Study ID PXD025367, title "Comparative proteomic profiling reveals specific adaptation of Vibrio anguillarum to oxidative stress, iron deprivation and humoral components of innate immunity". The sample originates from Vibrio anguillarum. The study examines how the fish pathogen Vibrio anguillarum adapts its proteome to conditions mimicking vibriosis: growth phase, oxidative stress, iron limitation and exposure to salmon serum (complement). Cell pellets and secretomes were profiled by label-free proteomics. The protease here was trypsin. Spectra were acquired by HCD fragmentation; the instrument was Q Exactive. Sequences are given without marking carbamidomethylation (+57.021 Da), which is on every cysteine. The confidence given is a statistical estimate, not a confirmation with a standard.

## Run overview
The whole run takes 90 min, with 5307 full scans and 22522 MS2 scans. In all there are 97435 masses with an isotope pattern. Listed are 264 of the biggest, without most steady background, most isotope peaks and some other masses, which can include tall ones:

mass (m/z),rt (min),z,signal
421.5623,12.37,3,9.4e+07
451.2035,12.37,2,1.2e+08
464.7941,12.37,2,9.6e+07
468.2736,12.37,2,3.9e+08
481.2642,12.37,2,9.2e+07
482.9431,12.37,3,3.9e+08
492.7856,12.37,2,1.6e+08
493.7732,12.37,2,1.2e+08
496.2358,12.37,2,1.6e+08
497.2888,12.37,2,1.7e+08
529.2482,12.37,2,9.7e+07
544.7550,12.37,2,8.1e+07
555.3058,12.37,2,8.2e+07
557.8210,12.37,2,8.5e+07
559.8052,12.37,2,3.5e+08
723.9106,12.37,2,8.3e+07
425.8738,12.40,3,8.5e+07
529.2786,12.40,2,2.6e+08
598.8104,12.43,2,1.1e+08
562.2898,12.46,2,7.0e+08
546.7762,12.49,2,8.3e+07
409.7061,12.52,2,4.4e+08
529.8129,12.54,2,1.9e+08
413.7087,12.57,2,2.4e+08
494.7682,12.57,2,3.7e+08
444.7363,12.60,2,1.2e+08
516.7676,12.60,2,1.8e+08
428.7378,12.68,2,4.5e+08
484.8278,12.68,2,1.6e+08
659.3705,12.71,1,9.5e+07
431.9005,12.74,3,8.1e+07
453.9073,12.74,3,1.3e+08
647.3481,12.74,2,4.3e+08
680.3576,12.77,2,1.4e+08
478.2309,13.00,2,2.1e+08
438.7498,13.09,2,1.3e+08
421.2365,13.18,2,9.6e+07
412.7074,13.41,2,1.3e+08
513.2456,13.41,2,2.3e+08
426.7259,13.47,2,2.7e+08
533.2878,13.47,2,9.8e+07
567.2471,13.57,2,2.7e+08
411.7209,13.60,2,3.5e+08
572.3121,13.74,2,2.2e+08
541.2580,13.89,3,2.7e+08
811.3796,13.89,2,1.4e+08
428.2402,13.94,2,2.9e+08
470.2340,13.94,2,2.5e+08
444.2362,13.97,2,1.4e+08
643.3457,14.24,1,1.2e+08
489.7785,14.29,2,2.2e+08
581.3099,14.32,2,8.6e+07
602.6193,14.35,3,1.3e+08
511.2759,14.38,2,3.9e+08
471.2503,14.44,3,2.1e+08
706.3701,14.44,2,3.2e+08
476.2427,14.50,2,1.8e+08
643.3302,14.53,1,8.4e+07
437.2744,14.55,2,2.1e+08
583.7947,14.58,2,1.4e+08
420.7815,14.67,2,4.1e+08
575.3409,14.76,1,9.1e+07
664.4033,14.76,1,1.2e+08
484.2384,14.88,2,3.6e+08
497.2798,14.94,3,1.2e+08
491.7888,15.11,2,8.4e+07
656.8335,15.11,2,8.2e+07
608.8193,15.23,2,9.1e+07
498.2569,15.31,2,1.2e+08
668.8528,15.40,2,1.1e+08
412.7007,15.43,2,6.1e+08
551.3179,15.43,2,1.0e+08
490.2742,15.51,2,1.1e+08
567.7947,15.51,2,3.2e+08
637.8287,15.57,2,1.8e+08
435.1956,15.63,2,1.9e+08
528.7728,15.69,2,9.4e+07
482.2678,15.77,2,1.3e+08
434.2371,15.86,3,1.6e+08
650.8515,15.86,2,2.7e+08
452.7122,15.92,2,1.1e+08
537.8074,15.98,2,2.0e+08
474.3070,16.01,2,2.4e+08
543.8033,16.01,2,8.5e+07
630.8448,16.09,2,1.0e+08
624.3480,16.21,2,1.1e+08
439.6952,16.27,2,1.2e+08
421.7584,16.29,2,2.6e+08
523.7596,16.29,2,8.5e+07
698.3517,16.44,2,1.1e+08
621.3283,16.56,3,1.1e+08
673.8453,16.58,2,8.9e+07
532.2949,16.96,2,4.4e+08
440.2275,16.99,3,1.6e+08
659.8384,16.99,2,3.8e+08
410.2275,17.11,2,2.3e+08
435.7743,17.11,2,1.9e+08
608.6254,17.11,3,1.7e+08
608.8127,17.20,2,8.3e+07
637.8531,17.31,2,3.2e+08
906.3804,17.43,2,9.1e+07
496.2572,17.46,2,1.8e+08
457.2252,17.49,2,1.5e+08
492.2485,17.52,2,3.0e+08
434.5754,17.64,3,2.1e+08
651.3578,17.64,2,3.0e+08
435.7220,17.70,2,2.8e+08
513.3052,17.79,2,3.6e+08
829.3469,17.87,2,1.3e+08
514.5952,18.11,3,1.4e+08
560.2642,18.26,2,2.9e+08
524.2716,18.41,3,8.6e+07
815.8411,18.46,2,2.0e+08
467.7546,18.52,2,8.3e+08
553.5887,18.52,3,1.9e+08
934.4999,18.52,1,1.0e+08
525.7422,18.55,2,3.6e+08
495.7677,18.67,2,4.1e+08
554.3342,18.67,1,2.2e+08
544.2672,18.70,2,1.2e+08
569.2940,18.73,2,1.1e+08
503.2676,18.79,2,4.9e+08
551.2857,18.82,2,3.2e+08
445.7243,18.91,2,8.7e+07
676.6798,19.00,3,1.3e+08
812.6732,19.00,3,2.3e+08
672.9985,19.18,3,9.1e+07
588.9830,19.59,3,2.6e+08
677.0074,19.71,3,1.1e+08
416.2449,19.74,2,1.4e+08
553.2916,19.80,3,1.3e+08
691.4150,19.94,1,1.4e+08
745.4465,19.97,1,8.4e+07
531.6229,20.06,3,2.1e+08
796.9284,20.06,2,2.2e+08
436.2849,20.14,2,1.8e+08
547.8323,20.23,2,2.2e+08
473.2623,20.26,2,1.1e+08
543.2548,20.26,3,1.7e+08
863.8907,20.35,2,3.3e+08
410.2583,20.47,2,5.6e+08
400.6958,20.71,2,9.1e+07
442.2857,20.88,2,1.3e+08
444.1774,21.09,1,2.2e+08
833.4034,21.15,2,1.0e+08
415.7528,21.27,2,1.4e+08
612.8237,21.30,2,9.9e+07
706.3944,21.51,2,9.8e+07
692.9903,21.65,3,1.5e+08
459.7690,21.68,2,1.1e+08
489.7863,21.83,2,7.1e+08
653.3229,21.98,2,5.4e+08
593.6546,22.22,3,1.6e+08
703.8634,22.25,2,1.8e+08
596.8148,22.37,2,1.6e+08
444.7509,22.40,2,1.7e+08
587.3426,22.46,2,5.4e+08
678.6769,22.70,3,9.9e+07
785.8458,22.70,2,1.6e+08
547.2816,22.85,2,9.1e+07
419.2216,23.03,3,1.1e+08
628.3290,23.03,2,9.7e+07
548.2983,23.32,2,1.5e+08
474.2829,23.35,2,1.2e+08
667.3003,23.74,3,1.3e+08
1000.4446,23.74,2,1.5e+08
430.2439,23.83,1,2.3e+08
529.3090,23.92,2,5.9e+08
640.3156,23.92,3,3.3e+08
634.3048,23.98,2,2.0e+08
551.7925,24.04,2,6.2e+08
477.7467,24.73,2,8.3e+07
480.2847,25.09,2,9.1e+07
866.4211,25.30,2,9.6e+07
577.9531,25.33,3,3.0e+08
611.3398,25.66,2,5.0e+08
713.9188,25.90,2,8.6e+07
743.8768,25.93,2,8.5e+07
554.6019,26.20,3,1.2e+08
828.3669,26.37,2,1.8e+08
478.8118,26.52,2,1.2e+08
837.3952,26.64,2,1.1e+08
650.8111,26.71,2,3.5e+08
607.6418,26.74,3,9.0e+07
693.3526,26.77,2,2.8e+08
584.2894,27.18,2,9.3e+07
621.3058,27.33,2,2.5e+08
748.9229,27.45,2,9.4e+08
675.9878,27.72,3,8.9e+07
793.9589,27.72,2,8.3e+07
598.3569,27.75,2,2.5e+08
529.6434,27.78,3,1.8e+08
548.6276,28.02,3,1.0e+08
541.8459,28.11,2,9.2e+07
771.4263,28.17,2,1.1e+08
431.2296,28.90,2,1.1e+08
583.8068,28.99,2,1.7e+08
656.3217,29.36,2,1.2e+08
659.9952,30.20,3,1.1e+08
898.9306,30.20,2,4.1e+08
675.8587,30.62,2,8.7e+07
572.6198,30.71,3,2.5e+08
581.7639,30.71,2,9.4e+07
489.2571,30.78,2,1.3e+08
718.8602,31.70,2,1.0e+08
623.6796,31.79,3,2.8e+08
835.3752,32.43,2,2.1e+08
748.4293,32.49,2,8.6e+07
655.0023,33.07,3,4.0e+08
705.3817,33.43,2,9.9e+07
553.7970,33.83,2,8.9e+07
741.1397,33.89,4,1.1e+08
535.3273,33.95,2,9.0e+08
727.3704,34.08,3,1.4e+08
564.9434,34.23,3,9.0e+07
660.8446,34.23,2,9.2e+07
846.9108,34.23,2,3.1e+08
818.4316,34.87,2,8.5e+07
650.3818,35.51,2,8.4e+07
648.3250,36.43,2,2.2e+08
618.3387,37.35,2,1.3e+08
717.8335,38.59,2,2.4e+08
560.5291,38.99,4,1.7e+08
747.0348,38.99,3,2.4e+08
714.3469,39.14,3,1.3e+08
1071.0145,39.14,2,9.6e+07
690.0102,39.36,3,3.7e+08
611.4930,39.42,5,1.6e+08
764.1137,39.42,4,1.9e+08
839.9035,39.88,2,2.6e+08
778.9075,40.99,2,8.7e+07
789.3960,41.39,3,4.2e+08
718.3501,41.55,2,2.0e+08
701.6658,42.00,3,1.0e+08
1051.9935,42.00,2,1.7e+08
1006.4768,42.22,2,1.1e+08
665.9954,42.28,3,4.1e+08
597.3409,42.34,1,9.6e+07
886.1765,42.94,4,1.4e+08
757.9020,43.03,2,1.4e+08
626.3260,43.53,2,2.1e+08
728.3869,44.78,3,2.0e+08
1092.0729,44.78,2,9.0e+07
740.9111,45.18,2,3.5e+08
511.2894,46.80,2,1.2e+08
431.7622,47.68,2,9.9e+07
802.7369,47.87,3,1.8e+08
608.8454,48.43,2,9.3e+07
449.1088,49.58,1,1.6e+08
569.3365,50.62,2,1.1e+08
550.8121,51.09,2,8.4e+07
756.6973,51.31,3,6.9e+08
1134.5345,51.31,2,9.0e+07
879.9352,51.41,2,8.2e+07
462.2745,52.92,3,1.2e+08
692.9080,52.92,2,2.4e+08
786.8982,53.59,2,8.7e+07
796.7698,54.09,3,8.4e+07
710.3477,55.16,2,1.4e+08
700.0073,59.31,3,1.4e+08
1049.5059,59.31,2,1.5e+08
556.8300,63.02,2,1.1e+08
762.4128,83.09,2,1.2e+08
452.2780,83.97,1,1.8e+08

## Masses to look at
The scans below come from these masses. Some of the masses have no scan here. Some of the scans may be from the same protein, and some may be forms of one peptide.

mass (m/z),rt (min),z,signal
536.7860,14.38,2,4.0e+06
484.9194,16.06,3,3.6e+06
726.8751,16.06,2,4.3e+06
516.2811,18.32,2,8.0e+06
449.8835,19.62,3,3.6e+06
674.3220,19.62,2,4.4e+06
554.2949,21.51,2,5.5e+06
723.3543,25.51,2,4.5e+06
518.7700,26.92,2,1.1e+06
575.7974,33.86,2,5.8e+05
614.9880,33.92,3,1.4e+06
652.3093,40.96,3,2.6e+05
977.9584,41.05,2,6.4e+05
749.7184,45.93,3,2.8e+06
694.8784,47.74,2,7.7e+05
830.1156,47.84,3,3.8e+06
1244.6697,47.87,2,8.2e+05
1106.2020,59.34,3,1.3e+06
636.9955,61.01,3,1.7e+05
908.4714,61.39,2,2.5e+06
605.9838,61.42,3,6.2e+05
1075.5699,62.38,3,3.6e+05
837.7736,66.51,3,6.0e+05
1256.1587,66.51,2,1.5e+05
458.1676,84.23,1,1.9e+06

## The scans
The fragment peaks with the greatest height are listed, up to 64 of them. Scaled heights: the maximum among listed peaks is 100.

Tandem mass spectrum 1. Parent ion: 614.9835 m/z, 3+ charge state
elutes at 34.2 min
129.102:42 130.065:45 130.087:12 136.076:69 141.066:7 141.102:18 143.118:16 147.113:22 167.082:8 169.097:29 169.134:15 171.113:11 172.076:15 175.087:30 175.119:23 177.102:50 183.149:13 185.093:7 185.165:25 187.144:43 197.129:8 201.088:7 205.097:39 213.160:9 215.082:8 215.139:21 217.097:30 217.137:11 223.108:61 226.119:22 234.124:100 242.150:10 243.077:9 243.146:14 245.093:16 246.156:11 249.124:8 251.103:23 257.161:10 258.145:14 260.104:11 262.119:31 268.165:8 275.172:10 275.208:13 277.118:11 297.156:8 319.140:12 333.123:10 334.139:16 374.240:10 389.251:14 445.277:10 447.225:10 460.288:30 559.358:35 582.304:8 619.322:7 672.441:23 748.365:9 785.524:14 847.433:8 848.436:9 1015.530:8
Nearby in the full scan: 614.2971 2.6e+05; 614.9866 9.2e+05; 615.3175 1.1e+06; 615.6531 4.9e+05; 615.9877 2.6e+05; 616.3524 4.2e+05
Match: NFGFEMNSMLIVANKK, probability 99%
Annotation:
234.124,a(2)
129.102,y(1)-H2O
559.358,y(5)
262.119,b(2)
460.288,y(4)
672.441,y(6)
147.113,y(1)
245.093,b(2)-NH3
334.139,internal-GFE
785.524,y(7)
389.251,y(3)
275.208,y(2)
130.087,y(1)-NH3
319.140,b(3)
333.123,internal-MNS
Probable second peptide in the scan: VLPAVEMLEAR/2 at m/z 614.34, with y(1) 175.119, b(2) 213.160, y(2) 246.156, y(5) 619.322, y(6) 748.365, y(7) 847.433, y(9) 1015.530

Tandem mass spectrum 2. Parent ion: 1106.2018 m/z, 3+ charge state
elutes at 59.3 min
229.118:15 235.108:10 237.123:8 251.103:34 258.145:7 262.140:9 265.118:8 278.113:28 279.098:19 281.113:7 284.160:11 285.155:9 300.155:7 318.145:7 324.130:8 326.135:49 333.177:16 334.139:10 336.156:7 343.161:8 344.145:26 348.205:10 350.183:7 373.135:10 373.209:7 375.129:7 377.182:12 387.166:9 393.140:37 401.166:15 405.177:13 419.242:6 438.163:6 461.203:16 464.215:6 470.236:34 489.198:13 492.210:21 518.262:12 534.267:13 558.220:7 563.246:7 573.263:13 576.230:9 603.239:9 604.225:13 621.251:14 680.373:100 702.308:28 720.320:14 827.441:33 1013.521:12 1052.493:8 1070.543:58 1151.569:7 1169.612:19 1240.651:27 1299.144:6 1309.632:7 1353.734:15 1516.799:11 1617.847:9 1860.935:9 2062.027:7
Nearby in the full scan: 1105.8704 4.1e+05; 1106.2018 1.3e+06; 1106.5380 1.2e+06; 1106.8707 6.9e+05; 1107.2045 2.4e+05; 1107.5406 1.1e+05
Match: EVDYNVAYTSIAEGDATYLAVGWFPLHADK selected as M+1, probability 99%
Annotation:
680.373,y(6)
1070.543,y(9)
326.135,b(3)-H2O
393.140,internal-DYN
470.236,y(4)
251.103,internal-DY-CO
827.441,y(7)
702.308,b(6)-H2O
278.113,internal-YN
1240.651,y(11)
344.145,b(3)
492.210,internal-VDYN
279.098,internal-DY
1169.612,y(10)
333.177,y(3)
229.118,b(2)
1353.734,y(12)
720.320,b(6)
621.251,b(5)
534.267,internal-PLHAD
489.198,b(4)-H2O
604.225,b(5)-NH3
1013.521,y(8)
377.182,internal-YNV
1516.799,y(13)
373.135,internal-AEGD
235.108,internal-AY
348.205,internal-PLH
1860.935,y(17)
603.239,b(5)-H2O
262.140,y(2)
285.155,internal-NVA
1617.847,y(14)
237.123,internal-YT-CO
324.130,internal-HAD
265.118,internal-YT
336.156,internal-AYT
373.209,internal-TSIA
318.145,internal-AYT-H2O
419.242,internal-PLHA

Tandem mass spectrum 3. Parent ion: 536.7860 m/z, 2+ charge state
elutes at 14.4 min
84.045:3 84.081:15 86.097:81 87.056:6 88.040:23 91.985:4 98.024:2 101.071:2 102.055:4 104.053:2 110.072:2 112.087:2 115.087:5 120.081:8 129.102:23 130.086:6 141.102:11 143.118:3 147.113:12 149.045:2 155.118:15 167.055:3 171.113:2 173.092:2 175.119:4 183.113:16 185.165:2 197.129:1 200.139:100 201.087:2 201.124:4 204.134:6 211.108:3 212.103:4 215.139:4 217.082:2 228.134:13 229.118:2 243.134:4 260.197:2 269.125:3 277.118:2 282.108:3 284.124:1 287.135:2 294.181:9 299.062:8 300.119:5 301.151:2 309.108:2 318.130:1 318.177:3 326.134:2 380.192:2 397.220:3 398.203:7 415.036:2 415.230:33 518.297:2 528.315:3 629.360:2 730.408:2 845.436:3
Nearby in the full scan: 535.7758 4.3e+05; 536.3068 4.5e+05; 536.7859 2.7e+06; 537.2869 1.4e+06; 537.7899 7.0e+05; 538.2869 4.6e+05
Match: NIDTTLPNGK, probability 99%
Annotation:
200.139,a(2)
86.097,L/I immonium
415.230,y(4)
88.040,D immonium
129.102,y(1)-H2O
84.081,K-NH3 immonium
228.134,b(2)
147.113,y(1)
398.203,y(4)-NH3
204.134,y(2)
87.056,a(1)
130.086,y(1)-NH3
300.119,internal-DTT-H2O
212.103,internal-PN
215.139,internal-TL
201.124,internal-ID-CO
845.436,y(8)
397.220,y(4)-H2O
269.125,internal-PNG
318.177,y(3)
211.108,b(2)-NH3
528.315,y(5)
229.118,internal-ID
217.082,internal-DT
730.408,y(7)
301.151,y(3)-NH3
629.360,y(6)
326.134,b(3)-NH3
197.129,internal-TL-H2O
318.130,internal-DTT

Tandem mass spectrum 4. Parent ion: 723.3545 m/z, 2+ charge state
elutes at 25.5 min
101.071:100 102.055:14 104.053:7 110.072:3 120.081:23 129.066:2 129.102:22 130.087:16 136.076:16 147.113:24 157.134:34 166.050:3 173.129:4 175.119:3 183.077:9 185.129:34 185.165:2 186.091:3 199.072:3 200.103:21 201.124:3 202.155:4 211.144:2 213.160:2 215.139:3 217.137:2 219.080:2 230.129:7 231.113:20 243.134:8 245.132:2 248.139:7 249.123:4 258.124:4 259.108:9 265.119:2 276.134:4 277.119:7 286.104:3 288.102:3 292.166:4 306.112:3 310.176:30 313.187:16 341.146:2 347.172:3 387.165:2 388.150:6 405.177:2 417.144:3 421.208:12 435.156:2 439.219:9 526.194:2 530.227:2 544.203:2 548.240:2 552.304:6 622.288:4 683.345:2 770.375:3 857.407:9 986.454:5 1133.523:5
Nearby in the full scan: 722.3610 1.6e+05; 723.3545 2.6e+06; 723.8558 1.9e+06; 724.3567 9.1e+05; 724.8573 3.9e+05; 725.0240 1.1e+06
Match: IAQFESSMIEYK, probability 99%
Annotation:
101.071,Q immonium
157.134,a(2)
185.129,b(2)
310.176,y(2)
147.113,y(1)
120.081,F immonium
129.102,y(1)-H2O
200.103,internal-AQ
313.187,b(3)
136.076,Y immonium
130.087,y(1)-NH3
102.055,E immonium
421.208,y(3)-H2O
439.219,y(3)
857.407,y(7)
259.108,internal-FE-H2O
243.134,internal-IE
277.119,internal-FE
248.139,internal-QF-CO
104.053,M immonium
552.304,y(4)
1133.523,y(9)
986.454,y(8)
622.288,y(10)-H2O++
292.166,y(2)-H2O
249.123,internal-FE-CO
276.134,internal-QF
215.139,internal-IE-CO
306.112,internal-SSM
770.375,y(6)
288.102,internal-SSM-H2O
347.172,internal-AQF
219.080,internal-SM
435.156,internal-ESSM
683.345,y(5)
217.137,internal-MI-CO
405.177,internal-QFE
387.165,internal-QFE-H2O
245.132,internal-MI

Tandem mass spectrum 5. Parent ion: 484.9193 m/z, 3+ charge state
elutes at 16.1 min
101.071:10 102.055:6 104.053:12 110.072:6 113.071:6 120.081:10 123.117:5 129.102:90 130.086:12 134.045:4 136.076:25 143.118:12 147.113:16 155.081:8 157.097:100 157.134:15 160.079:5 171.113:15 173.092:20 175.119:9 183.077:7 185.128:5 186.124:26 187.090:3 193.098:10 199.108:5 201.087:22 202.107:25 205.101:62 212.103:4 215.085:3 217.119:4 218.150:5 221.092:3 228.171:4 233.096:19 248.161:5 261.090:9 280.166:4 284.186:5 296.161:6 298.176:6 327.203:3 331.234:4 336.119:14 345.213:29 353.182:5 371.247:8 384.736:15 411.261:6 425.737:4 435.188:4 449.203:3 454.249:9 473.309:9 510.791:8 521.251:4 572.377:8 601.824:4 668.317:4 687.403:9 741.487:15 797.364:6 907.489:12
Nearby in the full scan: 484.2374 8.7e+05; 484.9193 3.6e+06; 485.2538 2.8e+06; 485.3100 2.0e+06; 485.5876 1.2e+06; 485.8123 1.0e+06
Match: TMEALGYDVKPTK, probability 99%
Annotation:
129.102,y(1)-H2O
205.101,a(2)
345.213,y(3)
136.076,Y immonium
233.096,b(2)
147.113,y(1)
336.119,internal-GYD
907.489,y(8)
130.086,y(1)-NH3
104.053,M immonium
473.309,y(4)
687.403,y(6)
454.249,y(8)++
572.377,y(5)
510.791,y(9)++
102.055,E immonium
248.161,y(2)
435.188,internal-GYDV
425.737,y(7)++
601.824,y(11)-H2O++
327.203,y(3)-H2O
449.203,internal-LGYD
215.085,b(2)-H2O

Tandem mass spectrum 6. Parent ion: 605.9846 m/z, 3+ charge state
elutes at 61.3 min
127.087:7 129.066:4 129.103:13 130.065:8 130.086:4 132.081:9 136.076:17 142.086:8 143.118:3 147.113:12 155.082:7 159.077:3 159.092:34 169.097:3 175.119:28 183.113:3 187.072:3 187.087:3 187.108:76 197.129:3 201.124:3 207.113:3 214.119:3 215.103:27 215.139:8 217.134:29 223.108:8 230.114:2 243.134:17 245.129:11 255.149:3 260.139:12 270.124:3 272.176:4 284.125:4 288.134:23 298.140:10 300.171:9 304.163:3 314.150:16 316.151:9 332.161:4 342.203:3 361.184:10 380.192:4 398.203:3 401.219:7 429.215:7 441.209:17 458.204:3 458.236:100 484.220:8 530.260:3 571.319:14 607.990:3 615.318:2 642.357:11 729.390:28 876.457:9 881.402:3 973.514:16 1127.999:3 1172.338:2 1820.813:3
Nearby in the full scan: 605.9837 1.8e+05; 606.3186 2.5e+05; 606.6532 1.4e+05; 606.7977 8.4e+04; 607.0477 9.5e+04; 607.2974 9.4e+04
Match: DVTWLEVPFSALPGER, probability 99%
Annotation:
458.236,y(4)
187.108,a(2)
159.092,W immonium
217.134,internal-PF-CO
729.390,y(7)
175.119,y(1)
215.103,b(2)
288.134,internal-TW
441.209,y(4)-NH3
243.134,internal-LE
973.514,y(9)
314.150,internal-PFS-H2O
571.319,y(5)
260.139,internal-TW-CO
642.357,y(6)
245.129,internal-PF
361.184,y(3)
298.140,b(3)-H2O
316.151,b(3)
300.171,internal-WL
876.457,y(8)
215.139,internal-LE-CO
484.220,b(4)-H2O
429.215,internal-WLE
127.087,internal-PG-CO
401.219,internal-TWL
155.082,internal-PG
272.176,internal-WL-CO
284.125,internal-PGE
332.161,internal-PFS
187.072,internal-GE
342.203,internal-LEV
183.113,internal-VT-H2O
201.124,internal-VT
304.163,y(2)
159.077,internal-SA
197.129,internal-VP
530.260,internal-TWLE
270.124,internal-TW-H2O
615.318,b(5)

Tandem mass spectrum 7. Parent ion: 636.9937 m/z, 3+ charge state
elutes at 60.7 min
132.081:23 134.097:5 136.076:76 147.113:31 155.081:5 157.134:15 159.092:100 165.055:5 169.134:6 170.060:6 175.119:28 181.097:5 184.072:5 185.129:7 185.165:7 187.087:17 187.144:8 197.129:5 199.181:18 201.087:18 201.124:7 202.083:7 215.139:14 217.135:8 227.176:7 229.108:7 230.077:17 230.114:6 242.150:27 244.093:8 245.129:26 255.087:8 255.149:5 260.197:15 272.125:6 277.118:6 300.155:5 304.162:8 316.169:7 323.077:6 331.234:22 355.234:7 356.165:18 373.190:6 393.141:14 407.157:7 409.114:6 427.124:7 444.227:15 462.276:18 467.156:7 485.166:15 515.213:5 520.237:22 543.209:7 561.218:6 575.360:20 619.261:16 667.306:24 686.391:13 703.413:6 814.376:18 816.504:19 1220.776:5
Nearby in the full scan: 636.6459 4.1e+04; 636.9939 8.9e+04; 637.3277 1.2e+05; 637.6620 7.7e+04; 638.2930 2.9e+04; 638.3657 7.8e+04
Match: NDYQDSAWLIQLMALK, probability 99%
Annotation:
159.092,W immonium
136.076,Y immonium
147.113,y(1)
242.150,internal-IQ
331.234,y(3)
575.360,y(5)
816.504,y(7)
462.276,y(4)
199.181,internal-LI-CO
230.077,b(2)
444.227,internal-QLMA
157.134,internal-AL-CO
260.197,y(2)
393.141,b(3)
686.391,y(6)-NH3
244.093,internal-QD
185.129,internal-AL
355.234,internal-LIQ
227.176,internal-LI
202.083,a(2)
407.157,internal-DYQ
316.169,internal-LMA
373.190,internal-QLM
703.413,y(6)

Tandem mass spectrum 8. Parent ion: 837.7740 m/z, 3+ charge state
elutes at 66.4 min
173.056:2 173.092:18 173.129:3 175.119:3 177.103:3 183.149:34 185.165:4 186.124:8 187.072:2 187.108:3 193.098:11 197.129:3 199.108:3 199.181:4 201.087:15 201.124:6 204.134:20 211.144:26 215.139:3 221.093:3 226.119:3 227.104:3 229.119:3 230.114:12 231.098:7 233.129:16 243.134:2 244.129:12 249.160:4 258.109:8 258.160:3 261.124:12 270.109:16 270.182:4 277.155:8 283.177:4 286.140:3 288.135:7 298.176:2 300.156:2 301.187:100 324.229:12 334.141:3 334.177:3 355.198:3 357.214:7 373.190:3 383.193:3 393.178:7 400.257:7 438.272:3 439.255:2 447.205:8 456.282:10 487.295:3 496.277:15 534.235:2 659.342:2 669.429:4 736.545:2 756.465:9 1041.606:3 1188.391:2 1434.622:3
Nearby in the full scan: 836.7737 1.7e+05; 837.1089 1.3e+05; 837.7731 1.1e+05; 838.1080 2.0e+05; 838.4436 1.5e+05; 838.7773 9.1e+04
Match: GDPILYYTWTPYWVSGVLVPGK, probability 99%
Annotation:
301.187,y(3)
204.134,y(2)
270.109,b(3)
496.277,b(5)
244.129,internal-VSG
324.229,internal-PIL
756.465,y(8)
186.124,y(2)-H2O
447.205,internal-PYW
400.257,y(4)
357.214,internal-SGVL
669.429,y(7)
270.182,internal-GVL
283.177,y(3)-H2O
383.193,b(4)
355.198,a(4)
226.119,internal-VSG-H2O
187.108,y(2)-NH3
487.295,internal-PILY
373.190,internal-WVS
1041.606,y(10)
659.342,b(6)
173.056,b(2)
439.255,internal-DPIL

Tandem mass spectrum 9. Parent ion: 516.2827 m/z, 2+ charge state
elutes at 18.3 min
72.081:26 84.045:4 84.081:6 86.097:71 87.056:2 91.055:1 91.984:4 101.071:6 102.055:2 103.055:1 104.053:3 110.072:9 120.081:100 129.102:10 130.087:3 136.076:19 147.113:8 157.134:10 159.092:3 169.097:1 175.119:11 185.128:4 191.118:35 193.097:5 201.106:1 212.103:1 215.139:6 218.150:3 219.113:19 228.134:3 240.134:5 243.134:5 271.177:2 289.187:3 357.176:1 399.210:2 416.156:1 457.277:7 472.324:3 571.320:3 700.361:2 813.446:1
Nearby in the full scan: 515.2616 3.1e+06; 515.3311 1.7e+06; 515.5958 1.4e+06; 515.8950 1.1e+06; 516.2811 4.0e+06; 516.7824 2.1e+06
Match: FALENPAAAK, probability 99%
Annotation:
120.081,F immonium
86.097,L/I immonium
191.118,a(2)
219.113,b(2)
157.134,internal-AL-CO
129.102,y(1)-H2O
147.113,y(1)
457.277,y(5)
84.081,K-NH3 immonium
215.139,internal-LE-CO
243.134,internal-LE
240.134,internal-PAA
185.128,internal-AL
84.045,E-H2O immonium
130.087,y(1)-NH3
571.320,y(6)
289.187,y(3)
218.150,y(2)
271.177,y(3)-H2O
700.361,y(7)
102.055,E immonium
87.056,N immonium
169.097,internal-PA
813.446,y(8)
212.103,internal-NP
357.176,internal-LEN

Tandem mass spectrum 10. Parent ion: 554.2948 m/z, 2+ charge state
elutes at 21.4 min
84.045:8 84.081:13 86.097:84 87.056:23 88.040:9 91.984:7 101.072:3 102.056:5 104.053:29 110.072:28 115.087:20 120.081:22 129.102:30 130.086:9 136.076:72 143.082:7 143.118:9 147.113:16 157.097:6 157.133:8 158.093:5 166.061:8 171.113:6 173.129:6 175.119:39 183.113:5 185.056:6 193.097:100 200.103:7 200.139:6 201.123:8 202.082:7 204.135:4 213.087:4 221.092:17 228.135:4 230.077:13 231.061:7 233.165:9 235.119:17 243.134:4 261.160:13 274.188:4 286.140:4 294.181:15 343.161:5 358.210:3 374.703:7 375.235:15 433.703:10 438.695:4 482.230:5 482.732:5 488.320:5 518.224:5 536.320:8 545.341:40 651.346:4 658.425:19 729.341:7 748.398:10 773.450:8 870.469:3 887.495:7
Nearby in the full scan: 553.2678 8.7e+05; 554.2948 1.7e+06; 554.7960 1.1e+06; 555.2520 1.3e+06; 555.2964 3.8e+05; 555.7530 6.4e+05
Match: GYNDLGITVR, probability 99%
Annotation:
193.097,a(2)
86.097,L/I immonium
136.076,Y immonium
545.341,y(5)
175.119,y(1)
87.056,N immonium
658.425,y(6)
221.092,b(2)
375.235,y(3)
230.077,internal-ND
143.118,internal-LG-CO
88.040,D immonium
773.450,y(7)
201.123,internal-TV
202.082,internal-ND-CO
887.495,y(8)
171.113,internal-LG
173.129,internal-TV-CO
158.093,y(1)-NH3
343.161,internal-NDL
488.320,y(4)
183.113,internal-TV-H2O
286.140,internal-DLG
274.188,y(2)
870.469,y(8)-NH3
358.210,y(3)-NH3

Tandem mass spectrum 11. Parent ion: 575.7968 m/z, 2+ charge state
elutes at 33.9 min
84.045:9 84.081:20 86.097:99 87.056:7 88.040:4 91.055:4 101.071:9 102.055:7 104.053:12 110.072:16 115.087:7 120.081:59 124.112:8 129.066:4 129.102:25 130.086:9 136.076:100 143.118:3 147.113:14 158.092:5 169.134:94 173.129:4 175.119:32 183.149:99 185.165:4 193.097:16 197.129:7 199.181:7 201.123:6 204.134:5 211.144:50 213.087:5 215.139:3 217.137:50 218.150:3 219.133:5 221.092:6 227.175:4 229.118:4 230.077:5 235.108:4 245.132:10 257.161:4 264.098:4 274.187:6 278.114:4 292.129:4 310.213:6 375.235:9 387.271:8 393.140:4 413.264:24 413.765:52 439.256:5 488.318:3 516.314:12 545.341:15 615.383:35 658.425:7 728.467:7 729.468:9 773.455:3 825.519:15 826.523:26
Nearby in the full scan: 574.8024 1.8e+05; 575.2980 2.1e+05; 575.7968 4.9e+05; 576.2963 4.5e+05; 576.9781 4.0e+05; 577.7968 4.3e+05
Relative to scan 10, the neutral mass is about 43.00 Da heavier. Shared peaks include that scan's y(1), y(2), y(3), y(4), y(5), y(6) and y(7). Shifted by that mass: scan 10's b(2) to 264.098.
Match: (carb)-GYNDLGITVR, probability 70%
Annotation:
136.076,Y immonium
86.097,L/I immonium
175.119,y(1)
545.341,y(5)
375.235,y(3)
658.425,y(6)
87.056,N immonium
274.187,y(2)
158.092,y(1)-NH3
257.161,y(2)-NH3
264.098,b(2)
88.040,D immonium
393.140,internal-YND
773.455,y(7)
488.318,y(4)

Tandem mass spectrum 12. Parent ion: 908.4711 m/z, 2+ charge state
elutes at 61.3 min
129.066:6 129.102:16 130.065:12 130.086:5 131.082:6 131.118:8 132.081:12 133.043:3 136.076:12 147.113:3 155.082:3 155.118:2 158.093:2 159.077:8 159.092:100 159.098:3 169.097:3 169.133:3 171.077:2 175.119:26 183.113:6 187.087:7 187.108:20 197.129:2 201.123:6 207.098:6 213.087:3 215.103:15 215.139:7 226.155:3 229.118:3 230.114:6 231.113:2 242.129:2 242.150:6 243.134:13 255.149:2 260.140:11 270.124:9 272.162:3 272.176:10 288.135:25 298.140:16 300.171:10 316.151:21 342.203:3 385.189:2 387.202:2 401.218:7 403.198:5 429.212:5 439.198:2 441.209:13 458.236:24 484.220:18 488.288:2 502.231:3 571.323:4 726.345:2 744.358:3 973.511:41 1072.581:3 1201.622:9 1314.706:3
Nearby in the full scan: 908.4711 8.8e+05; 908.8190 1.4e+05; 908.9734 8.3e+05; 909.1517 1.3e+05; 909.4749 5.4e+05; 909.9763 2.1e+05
The same neutral mass as scan 6, at another charge and at about the same time. Shared peaks include scan 6's b(2), b(3), y(1), y(4), y(5) and y(9).
Match: DVTWLEVPFSALPGER, probability 99%
Annotation:
159.092,W immonium
973.511,y(9)
175.119,y(1)
288.135,internal-TW
458.236,y(4)
316.151,b(3)
187.108,a(2)
484.220,b(4)-H2O
298.140,b(3)-H2O
215.103,b(2)
243.134,internal-LE
441.209,y(4)-NH3
260.140,internal-TW-CO
272.176,internal-WL-CO
300.171,internal-WL
1201.622,y(11)
270.124,internal-TW-H2O
159.077,internal-SA
401.218,internal-TWL
215.139,internal-LE-CO
183.113,internal-VT-H2O
201.123,internal-VT
131.082,internal-SA-CO
403.198,internal-PFSA
429.212,internal-WLE
571.323,y(5)
272.162,internal-SAL
155.082,internal-PG
1314.706,y(12)
229.118,internal-EV
1072.581,y(10)
169.133,internal-VP-CO
744.358,b(6)
342.203,internal-LEV
502.231,b(4)
158.093,y(1)-NH3
726.345,b(6)-H2O
387.202,internal-VTW
197.129,internal-VP

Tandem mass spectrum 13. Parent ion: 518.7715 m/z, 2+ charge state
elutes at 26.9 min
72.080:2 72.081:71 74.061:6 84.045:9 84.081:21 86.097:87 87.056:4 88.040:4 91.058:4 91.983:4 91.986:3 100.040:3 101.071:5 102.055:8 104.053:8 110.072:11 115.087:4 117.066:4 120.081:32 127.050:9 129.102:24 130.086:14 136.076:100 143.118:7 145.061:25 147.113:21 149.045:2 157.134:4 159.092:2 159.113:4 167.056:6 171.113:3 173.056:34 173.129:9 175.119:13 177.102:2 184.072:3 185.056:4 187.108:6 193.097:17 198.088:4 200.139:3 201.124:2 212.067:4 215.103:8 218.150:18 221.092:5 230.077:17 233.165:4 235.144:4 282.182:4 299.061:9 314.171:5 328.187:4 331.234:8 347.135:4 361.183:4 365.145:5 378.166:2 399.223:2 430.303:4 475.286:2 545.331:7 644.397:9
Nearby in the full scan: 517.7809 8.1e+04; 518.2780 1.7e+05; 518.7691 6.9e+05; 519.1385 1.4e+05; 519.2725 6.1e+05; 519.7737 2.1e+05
Match: N(deam)GGYVDVLAK, probability 98%
Annotation:
136.076,Y immonium
86.097,L/I immonium
72.081,V immonium
173.056,b(2)
145.061,a(2)
129.102,y(1)-H2O
147.113,y(1)
84.081,K-NH3 immonium
218.150,y(2)
230.077,b(3)
193.097,internal-GY-CO
130.086,y(1)-NH3
644.397,y(6)
331.234,y(3)
215.103,internal-VD
545.331,y(5)
187.108,internal-VD-CO
221.092,internal-GY
314.171,internal-VDV
212.067,b(3)-H2O
430.303,y(4)
88.040,a(1)
328.187,internal-DVL
200.139,y(2)-H2O
201.124,y(2)-NH3
399.223,internal-DVLA
378.166,internal-YVD

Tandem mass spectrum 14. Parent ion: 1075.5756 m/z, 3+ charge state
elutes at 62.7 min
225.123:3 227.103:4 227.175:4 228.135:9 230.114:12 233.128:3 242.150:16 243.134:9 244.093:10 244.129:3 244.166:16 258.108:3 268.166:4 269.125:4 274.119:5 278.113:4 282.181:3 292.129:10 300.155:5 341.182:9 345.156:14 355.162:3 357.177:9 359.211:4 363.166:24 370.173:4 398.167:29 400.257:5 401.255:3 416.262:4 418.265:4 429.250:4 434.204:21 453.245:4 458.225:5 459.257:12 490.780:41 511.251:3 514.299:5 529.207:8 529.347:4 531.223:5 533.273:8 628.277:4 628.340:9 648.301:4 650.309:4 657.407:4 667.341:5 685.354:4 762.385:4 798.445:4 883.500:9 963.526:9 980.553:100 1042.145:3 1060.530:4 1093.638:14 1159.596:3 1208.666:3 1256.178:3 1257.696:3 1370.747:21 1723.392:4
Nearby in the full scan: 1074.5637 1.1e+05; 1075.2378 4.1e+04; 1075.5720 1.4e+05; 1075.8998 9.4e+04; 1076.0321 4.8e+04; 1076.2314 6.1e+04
Match: ELGINGTPAIFLPNGEMVGGYLPPEQLLQR selected as M+1, probability 80%; or ELGINGTPAIFLPN(deam)GEMVGGYLPPEQLLQR, probability 10%
The extra dalton could be deamidation or an isotope peak.
Annotation, taking the likeliest candidate:
980.553,y(8)
490.780,y(8)++
398.167,internal-PNGE
1370.747,y(12)
242.150,internal-QL
1093.638,y(9)
230.114,internal-EQ-CO
883.500,y(7)
963.526,y(8)-NH3
228.135,internal-IN
243.134,b(2)
529.207,internal-PNGEM
300.155,b(3)
667.341,b(7)-H2O
416.262,y(3)
227.103,internal-PE
370.173,internal-NGTP
269.125,internal-PNG
227.175,internal-LL
429.250,internal-PAIF
628.277,internal-PNGEMV
685.354,b(7)
278.113,internal-GGY
657.407,y(5)
529.347,y(4)
258.108,internal-EQ
282.181,internal-PAI
225.123,b(2)-H2O
355.162,internal-PEQ
1208.666,b(12)-H2O

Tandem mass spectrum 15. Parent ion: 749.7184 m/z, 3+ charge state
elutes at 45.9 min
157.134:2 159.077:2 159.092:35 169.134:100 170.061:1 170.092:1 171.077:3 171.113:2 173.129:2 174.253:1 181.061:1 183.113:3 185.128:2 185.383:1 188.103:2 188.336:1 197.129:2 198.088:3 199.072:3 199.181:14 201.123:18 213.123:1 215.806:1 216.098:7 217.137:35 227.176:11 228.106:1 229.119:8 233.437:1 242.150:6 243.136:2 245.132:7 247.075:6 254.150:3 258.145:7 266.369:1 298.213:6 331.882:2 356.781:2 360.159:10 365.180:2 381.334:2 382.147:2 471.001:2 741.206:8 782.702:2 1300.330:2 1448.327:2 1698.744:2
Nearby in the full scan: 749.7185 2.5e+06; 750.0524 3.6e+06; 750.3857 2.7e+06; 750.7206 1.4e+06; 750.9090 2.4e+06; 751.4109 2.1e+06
Match: no confident match

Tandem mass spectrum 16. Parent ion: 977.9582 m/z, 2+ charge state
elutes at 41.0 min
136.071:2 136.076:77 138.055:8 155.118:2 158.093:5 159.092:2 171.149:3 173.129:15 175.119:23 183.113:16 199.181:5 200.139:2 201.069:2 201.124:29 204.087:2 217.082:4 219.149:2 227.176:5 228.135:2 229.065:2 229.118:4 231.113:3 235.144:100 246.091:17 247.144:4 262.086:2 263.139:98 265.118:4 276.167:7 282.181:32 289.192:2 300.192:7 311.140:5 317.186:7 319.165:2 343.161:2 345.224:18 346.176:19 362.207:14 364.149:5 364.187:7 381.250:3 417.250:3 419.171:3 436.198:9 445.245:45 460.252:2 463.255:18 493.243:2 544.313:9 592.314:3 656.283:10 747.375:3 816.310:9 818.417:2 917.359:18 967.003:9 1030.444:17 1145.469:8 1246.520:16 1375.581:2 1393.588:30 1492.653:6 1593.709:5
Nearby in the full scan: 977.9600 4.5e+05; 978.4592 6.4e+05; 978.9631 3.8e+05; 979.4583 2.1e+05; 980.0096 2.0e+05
Match: YVVTVFTDITCGYCTR, probability 99%
Annotation:
235.144,a(2)
263.139,b(2)
136.076,Y immonium
445.245,b(4)-H2O
282.181,internal-VVT-H2O
1393.588,y(11)
201.124,internal-VT
175.119,y(1)
917.359,y(7)
463.255,b(4)
1030.444,y(8)
183.113,internal-VT-H2O
1246.520,y(10)
173.129,internal-VT-CO
362.207,b(3)
656.283,y(5)
436.198,y(3)
816.310,y(6)
544.313,b(5)-H2O
1145.469,y(9)
276.167,y(2)
300.192,internal-VVT
1492.653,y(12)
1593.709,y(13)
158.093,y(1)-NH3
364.149,internal-FTD
247.144,internal-VF
229.118,internal-DI
217.082,internal-TD
419.171,y(3)-NH3
1375.581,y(11)-H2O
262.086,internal-TC
219.149,internal-VF-CO

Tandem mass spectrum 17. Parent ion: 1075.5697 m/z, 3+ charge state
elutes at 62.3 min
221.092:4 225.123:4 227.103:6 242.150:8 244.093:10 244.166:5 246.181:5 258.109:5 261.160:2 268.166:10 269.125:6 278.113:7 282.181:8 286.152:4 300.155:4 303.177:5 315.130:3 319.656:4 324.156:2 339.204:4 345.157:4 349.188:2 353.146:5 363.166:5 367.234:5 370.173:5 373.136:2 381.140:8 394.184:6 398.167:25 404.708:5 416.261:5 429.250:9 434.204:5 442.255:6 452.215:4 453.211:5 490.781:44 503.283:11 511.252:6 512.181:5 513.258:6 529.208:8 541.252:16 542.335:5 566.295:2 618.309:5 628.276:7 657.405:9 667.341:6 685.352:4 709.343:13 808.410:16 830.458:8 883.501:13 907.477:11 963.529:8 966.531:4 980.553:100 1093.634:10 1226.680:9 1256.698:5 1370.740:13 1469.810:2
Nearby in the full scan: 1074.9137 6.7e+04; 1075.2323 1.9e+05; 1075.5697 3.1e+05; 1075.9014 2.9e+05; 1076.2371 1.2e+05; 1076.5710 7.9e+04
Match: ELGINGTPAIFLPNGEMVGGYLPPEQLLQR selected as M+1, probability 80%; or ELGINGTPAIFLPN(deam)GEMVGGYLPPEQLLQR, probability 10%
The extra dalton could be deamidation or an isotope peak.
Annotation, taking the likeliest candidate:
980.553,y(8)
490.781,y(8)++
398.167,internal-PNGE
1370.740,y(12)
883.501,y(7)
1093.634,y(9)
429.250,internal-PAIF
1226.680,b(12)
657.405,y(5)
282.181,internal-PAI
963.529,y(8)-NH3
242.150,internal-QL
529.208,internal-PNGEM
278.113,internal-GGY
628.276,internal-PNGEMV
667.341,b(7)-H2O
227.103,internal-PE
442.255,y(7)++
269.125,internal-PNG
370.173,internal-NGTP
1256.698,y(10)
258.109,internal-EQ
303.177,y(2)
542.335,internal-PAIFL
416.261,y(3)
685.352,b(7)
221.092,internal-GY
345.157,internal-MVGG
452.215,internal-PPEQ
300.155,b(3)
286.152,y(2)-NH3
225.123,b(2)-H2O
966.531,b(10)
261.160,internal-IF
324.156,internal-PPE
1469.810,y(13)
566.295,b(6)-H2O

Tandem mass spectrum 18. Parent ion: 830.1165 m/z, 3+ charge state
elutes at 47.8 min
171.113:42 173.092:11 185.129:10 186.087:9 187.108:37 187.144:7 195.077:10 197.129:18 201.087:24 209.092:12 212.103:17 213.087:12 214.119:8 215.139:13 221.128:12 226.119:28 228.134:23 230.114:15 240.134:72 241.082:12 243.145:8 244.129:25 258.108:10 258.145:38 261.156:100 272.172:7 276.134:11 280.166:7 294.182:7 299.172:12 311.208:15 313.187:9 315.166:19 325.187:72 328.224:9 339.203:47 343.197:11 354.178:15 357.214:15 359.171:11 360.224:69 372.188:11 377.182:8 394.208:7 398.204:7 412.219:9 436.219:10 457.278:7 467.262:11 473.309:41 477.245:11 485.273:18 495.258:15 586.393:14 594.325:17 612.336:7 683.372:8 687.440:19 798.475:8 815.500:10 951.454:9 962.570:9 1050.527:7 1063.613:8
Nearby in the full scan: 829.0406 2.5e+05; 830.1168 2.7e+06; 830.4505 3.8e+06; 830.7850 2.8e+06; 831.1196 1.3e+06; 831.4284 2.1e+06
Match: GISVQPVQSTVAEETFQTLIVNK, probability 99%
Annotation:
261.156,y(2)
240.134,b(3)-H2O
325.187,internal-VQP
360.224,y(3)
339.203,b(4)-H2O
171.113,b(2)
473.309,y(4)
258.145,b(3)
187.108,internal-SV
226.119,internal-QP
244.129,y(2)-NH3
201.087,internal-AE
228.134,internal-VQ
315.166,internal-SVQ
687.440,y(6)
197.129,internal-PV
485.273,b(5)
212.103,internal-QT-H2O
357.214,b(4)
230.114,internal-QT
586.393,y(5)
215.139,internal-TL
173.092,internal-AE-CO
276.134,internal-FQ
467.262,b(5)-H2O
343.197,y(3)-NH3
359.171,internal-TFQ-H2O
815.500,y(7)
412.219,internal-SVQP
328.224,internal-TLI
962.570,y(8)
243.145,y(2)-H2O
1063.613,y(9)
377.182,internal-TFQ
798.475,y(7)-NH3
214.119,internal-VN
612.336,internal-PVQSTV
187.144,internal-TL-CO
457.278,a(5)

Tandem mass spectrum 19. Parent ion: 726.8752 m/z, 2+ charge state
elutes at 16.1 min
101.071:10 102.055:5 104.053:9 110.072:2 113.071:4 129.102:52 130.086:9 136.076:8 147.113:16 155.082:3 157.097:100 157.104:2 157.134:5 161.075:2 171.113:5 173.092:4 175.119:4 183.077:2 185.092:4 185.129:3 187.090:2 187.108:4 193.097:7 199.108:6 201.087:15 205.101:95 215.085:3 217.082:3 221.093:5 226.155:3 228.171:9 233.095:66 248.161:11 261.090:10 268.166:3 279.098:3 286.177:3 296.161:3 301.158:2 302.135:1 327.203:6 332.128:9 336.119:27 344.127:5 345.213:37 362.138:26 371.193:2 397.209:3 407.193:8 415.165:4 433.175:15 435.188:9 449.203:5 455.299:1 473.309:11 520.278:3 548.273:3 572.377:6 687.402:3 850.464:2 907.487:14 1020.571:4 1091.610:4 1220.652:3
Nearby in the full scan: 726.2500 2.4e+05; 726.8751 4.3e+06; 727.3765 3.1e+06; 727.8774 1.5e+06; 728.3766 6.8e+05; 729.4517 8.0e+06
The same neutral mass as scan 5, in a different charge state and at about the same time. Recurring here: scan 5's b(2), y(1), y(2), y(3), y(4), y(5), y(6) and y(8).
Match: TMEALGYDVKPTK, probability 99%
Annotation:
205.101,a(2)
233.095,b(2)
129.102,y(1)-H2O
345.213,y(3)
336.119,internal-GYD
362.138,b(3)
147.113,y(1)
201.087,internal-EA
433.175,b(4)
907.487,y(8)
473.309,y(4)
248.161,y(2)
261.090,internal-ME
104.053,M immonium
130.086,y(1)-NH3
332.128,internal-MEA
435.188,internal-GYDV
228.171,internal-VK
136.076,Y immonium
193.097,internal-GY-CO
572.377,y(5)
199.108,internal-PT
327.203,y(3)-H2O
171.113,internal-LG
102.055,E immonium
344.127,b(3)-H2O
449.203,internal-LGYD
221.093,internal-GY
157.134,internal-AL-CO
1020.571,y(9)
1091.610,y(10)
173.092,internal-EA-CO
415.165,b(4)-H2O
185.129,internal-AL
687.402,y(6)
215.085,b(2)-H2O
279.098,internal-YD
226.155,internal-KP
1220.652,y(11)
850.464,y(7)
183.077,internal-EA-H2O
371.193,internal-EALG
455.299,y(4)-H2O

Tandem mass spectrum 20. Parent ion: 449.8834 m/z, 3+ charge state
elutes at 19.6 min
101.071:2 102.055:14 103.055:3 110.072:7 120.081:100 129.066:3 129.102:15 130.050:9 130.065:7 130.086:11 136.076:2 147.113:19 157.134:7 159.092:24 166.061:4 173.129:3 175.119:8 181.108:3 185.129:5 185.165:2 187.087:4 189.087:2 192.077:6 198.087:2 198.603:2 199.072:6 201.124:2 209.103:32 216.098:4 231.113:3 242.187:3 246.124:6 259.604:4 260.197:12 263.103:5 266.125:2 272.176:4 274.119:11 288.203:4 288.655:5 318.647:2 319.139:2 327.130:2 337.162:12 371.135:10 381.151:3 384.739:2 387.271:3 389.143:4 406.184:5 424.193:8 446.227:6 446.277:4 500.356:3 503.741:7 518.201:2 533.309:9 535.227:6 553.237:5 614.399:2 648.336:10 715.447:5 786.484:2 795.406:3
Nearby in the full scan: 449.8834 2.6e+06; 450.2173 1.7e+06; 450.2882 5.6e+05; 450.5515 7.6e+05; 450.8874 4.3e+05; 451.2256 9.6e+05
Match: AHQSEFDSWIK, probability 99%
Annotation:
120.081,F immonium
209.103,b(2)
159.092,W immonium
147.113,y(1)
129.102,y(1)-H2O
102.055,E immonium
260.197,y(2)
337.162,b(3)
130.086,y(1)-NH3
274.119,internal-SW
371.135,internal-DSW-H2O
648.336,y(5)
533.309,y(4)
424.193,b(4)
110.072,H immonium
246.124,internal-SW-CO
535.227,b(5)-H2O
263.103,internal-FD
553.237,b(5)
406.184,b(4)-H2O
389.143,internal-DSW
446.277,y(3)
216.098,internal-QS
181.108,a(2)
795.406,y(6)
242.187,y(2)-H2O
198.087,internal-QS-H2O
266.125,internal-HQ
101.071,Q immonium
Probable second peptide in the scan: LATNLVIR/2 at m/z 450.29, with y(1) 175.119, b(2) 185.129, y(2) 288.203, y(3) 387.271, y(4) 500.356, y(5) 614.399, y(6) 715.447, y(7) 786.484

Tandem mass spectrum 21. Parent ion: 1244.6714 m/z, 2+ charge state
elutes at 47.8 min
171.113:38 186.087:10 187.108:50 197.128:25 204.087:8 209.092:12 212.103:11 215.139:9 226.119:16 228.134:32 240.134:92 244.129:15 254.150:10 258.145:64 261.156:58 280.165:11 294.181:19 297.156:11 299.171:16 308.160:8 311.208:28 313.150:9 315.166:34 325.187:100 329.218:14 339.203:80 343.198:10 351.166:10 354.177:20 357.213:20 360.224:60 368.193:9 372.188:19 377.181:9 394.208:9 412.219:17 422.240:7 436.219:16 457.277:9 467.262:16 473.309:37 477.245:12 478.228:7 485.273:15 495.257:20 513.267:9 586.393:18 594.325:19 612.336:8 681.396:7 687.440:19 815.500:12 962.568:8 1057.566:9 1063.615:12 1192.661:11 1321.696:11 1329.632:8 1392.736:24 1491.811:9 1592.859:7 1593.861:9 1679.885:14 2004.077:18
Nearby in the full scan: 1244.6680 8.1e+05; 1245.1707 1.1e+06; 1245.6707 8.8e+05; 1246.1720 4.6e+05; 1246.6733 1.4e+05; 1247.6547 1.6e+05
Same neutral mass as scan 18, in a different charge state and at about the same time. Shared peaks include scan 18's y(2), y(3), y(4), y(5), y(6), y(7), y(8) and y(9).
Match: GISVQPVQSTVAEETFQTLIVNK, probability 99%
Annotation:
325.187,internal-VQP
240.134,b(3)-H2O
339.203,b(4)-H2O
258.145,b(3)
360.224,y(3)
261.156,y(2)
187.108,internal-SV
171.113,b(2)
473.309,y(4)
315.166,internal-SVQ
228.134,internal-VQ
197.128,internal-PV
1392.736,y(12)
357.213,b(4)
687.440,y(6)
2004.077,y(18)
586.393,y(5)
412.219,internal-SVQP
467.262,b(5)-H2O
226.119,internal-QP
244.129,y(2)-NH3
485.273,b(5)
1679.885,y(15)
329.218,a(4)
815.500,y(7)
1063.615,y(9)
1192.661,y(10)
1321.696,y(11)
297.156,internal-SVQ-H2O
343.198,y(3)-NH3
377.181,internal-TFQ
215.139,internal-TL
457.277,a(5)
1593.861,y(14) M+1
513.267,internal-PVQST
1057.566,y(19)-H2O++
1491.811,y(13)
612.336,internal-PVQSTV
962.568,y(8)
478.228,internal-TFQT
1592.859,y(14)
681.396,b(7)

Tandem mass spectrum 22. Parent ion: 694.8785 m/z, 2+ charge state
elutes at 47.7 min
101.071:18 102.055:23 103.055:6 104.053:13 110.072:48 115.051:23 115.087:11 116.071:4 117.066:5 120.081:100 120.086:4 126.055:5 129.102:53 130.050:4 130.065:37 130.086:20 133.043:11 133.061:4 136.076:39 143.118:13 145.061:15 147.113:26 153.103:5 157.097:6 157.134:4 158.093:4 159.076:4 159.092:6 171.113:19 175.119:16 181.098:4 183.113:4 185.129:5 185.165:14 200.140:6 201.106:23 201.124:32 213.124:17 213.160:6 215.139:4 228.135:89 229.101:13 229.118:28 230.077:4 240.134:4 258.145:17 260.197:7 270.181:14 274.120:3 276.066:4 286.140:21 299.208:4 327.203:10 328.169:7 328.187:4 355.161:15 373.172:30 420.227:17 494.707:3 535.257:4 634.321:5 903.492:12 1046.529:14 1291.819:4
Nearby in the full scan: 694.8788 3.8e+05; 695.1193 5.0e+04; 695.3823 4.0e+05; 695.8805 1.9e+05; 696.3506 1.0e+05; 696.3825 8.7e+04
Match: SGLDIGVLVDCLK, probability 99%
Annotation:
129.102,y(1)-H2O
373.172,b(4)
147.113,y(1)
130.086,y(1)-NH3
420.227,y(3)
258.145,b(3)
145.061,b(2)
355.161,b(4)-H2O
903.492,y(8)
133.043,C(cam) immonium
260.197,y(2)
634.321,y(5)
117.066,a(2)
240.134,b(3)-H2O
535.257,y(4)

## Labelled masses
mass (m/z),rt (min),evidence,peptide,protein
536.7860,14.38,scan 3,NIDTTLPNGK,proX
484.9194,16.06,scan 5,TMEALGYDVKPTK,proX
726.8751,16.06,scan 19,TMEALGYDVKPTK,proX
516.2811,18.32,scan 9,FALENPAAAK,proX
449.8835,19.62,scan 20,AHQSEFDSWIK,proX
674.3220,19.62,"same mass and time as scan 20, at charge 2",AHQSEFDSWIK,proX
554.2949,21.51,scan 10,GYNDLGITVR,Thiol:disulfide interchange protein (A0A1Y0NTN0)
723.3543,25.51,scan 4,IAQFESSMIEYK,Thiol:disulfide interchange protein (A0A1Y0NTN0)
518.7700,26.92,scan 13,N(deam)GGYVDVLAK,Thiol:disulfide interchange protein (A0A1Y0NTN0)
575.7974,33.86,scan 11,(carb)-GYNDLGITVR (uncertain),"Thiol:disulfide interchange protein (A0A1Y0NTN0), if the peptide is right"
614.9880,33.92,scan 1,NFGFEMNSMLIVANKK,proX
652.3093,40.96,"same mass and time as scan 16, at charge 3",YVVTVFTDITCGYCTR,Thiol:disulfide interchange protein (A0A1Y0NTN0)
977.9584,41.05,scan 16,YVVTVFTDITCGYCTR,Thiol:disulfide interchange protein (A0A1Y0NTN0)
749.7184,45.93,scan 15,unlabelled,-
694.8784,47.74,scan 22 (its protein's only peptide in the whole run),SGLDIGVLVDCLK,NAD(P)-dependent oxidoreductase (A0AAW4BCM5) (rests on one peptide)
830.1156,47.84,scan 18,GISVQPVQSTVAEETFQTLIVNK,proX
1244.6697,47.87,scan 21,GISVQPVQSTVAEETFQTLIVNK,proX
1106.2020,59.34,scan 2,EVDYNVAYTSIAEGDATYLAVGWFPLHADK selected as M+1,proX
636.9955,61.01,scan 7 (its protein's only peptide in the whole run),NDYQDSAWLIQLMALK,SPOR domain-containing protein (A0AAW4BAQ8) (rests on one peptide)
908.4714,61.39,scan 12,DVTWLEVPFSALPGER,proX
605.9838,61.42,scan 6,DVTWLEVPFSALPGER,proX
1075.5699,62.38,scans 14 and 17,ELGINGTPAIFLPNGEMVGGYLPPEQLLQR selected as M+1 (uncertain),Thiol:disulfide interchange protein (A0A1Y0NTN0)
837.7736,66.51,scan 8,GDPILYYTWTPYWVSGVLVPGK,proX
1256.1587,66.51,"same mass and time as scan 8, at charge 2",GDPILYYTWTPYWVSGVLVPGK,proX
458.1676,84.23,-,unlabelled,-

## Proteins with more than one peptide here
- Scans 1, 2, 3, 5, 6, 8, 9, 12, 18, 19, 20 and 21: 9 peptides of Glycine/betaine ABC transporter substrate-binding protein (proX, A0A077T7U5). These scans cover residues 32-97, 205-242, 244-279 and 318-328 of its 335 residues.
- Scans 4, 10, 13, 14, 16 and 17: 5 peptides of Thiol:disulfide interchange protein (EAY07_02390, A0A1Y0NTN0). These scans cover residues 94-103, 113-124, 130-145, 152-161 and 223-252 of its 257 residues. Scan 11 may belong here too.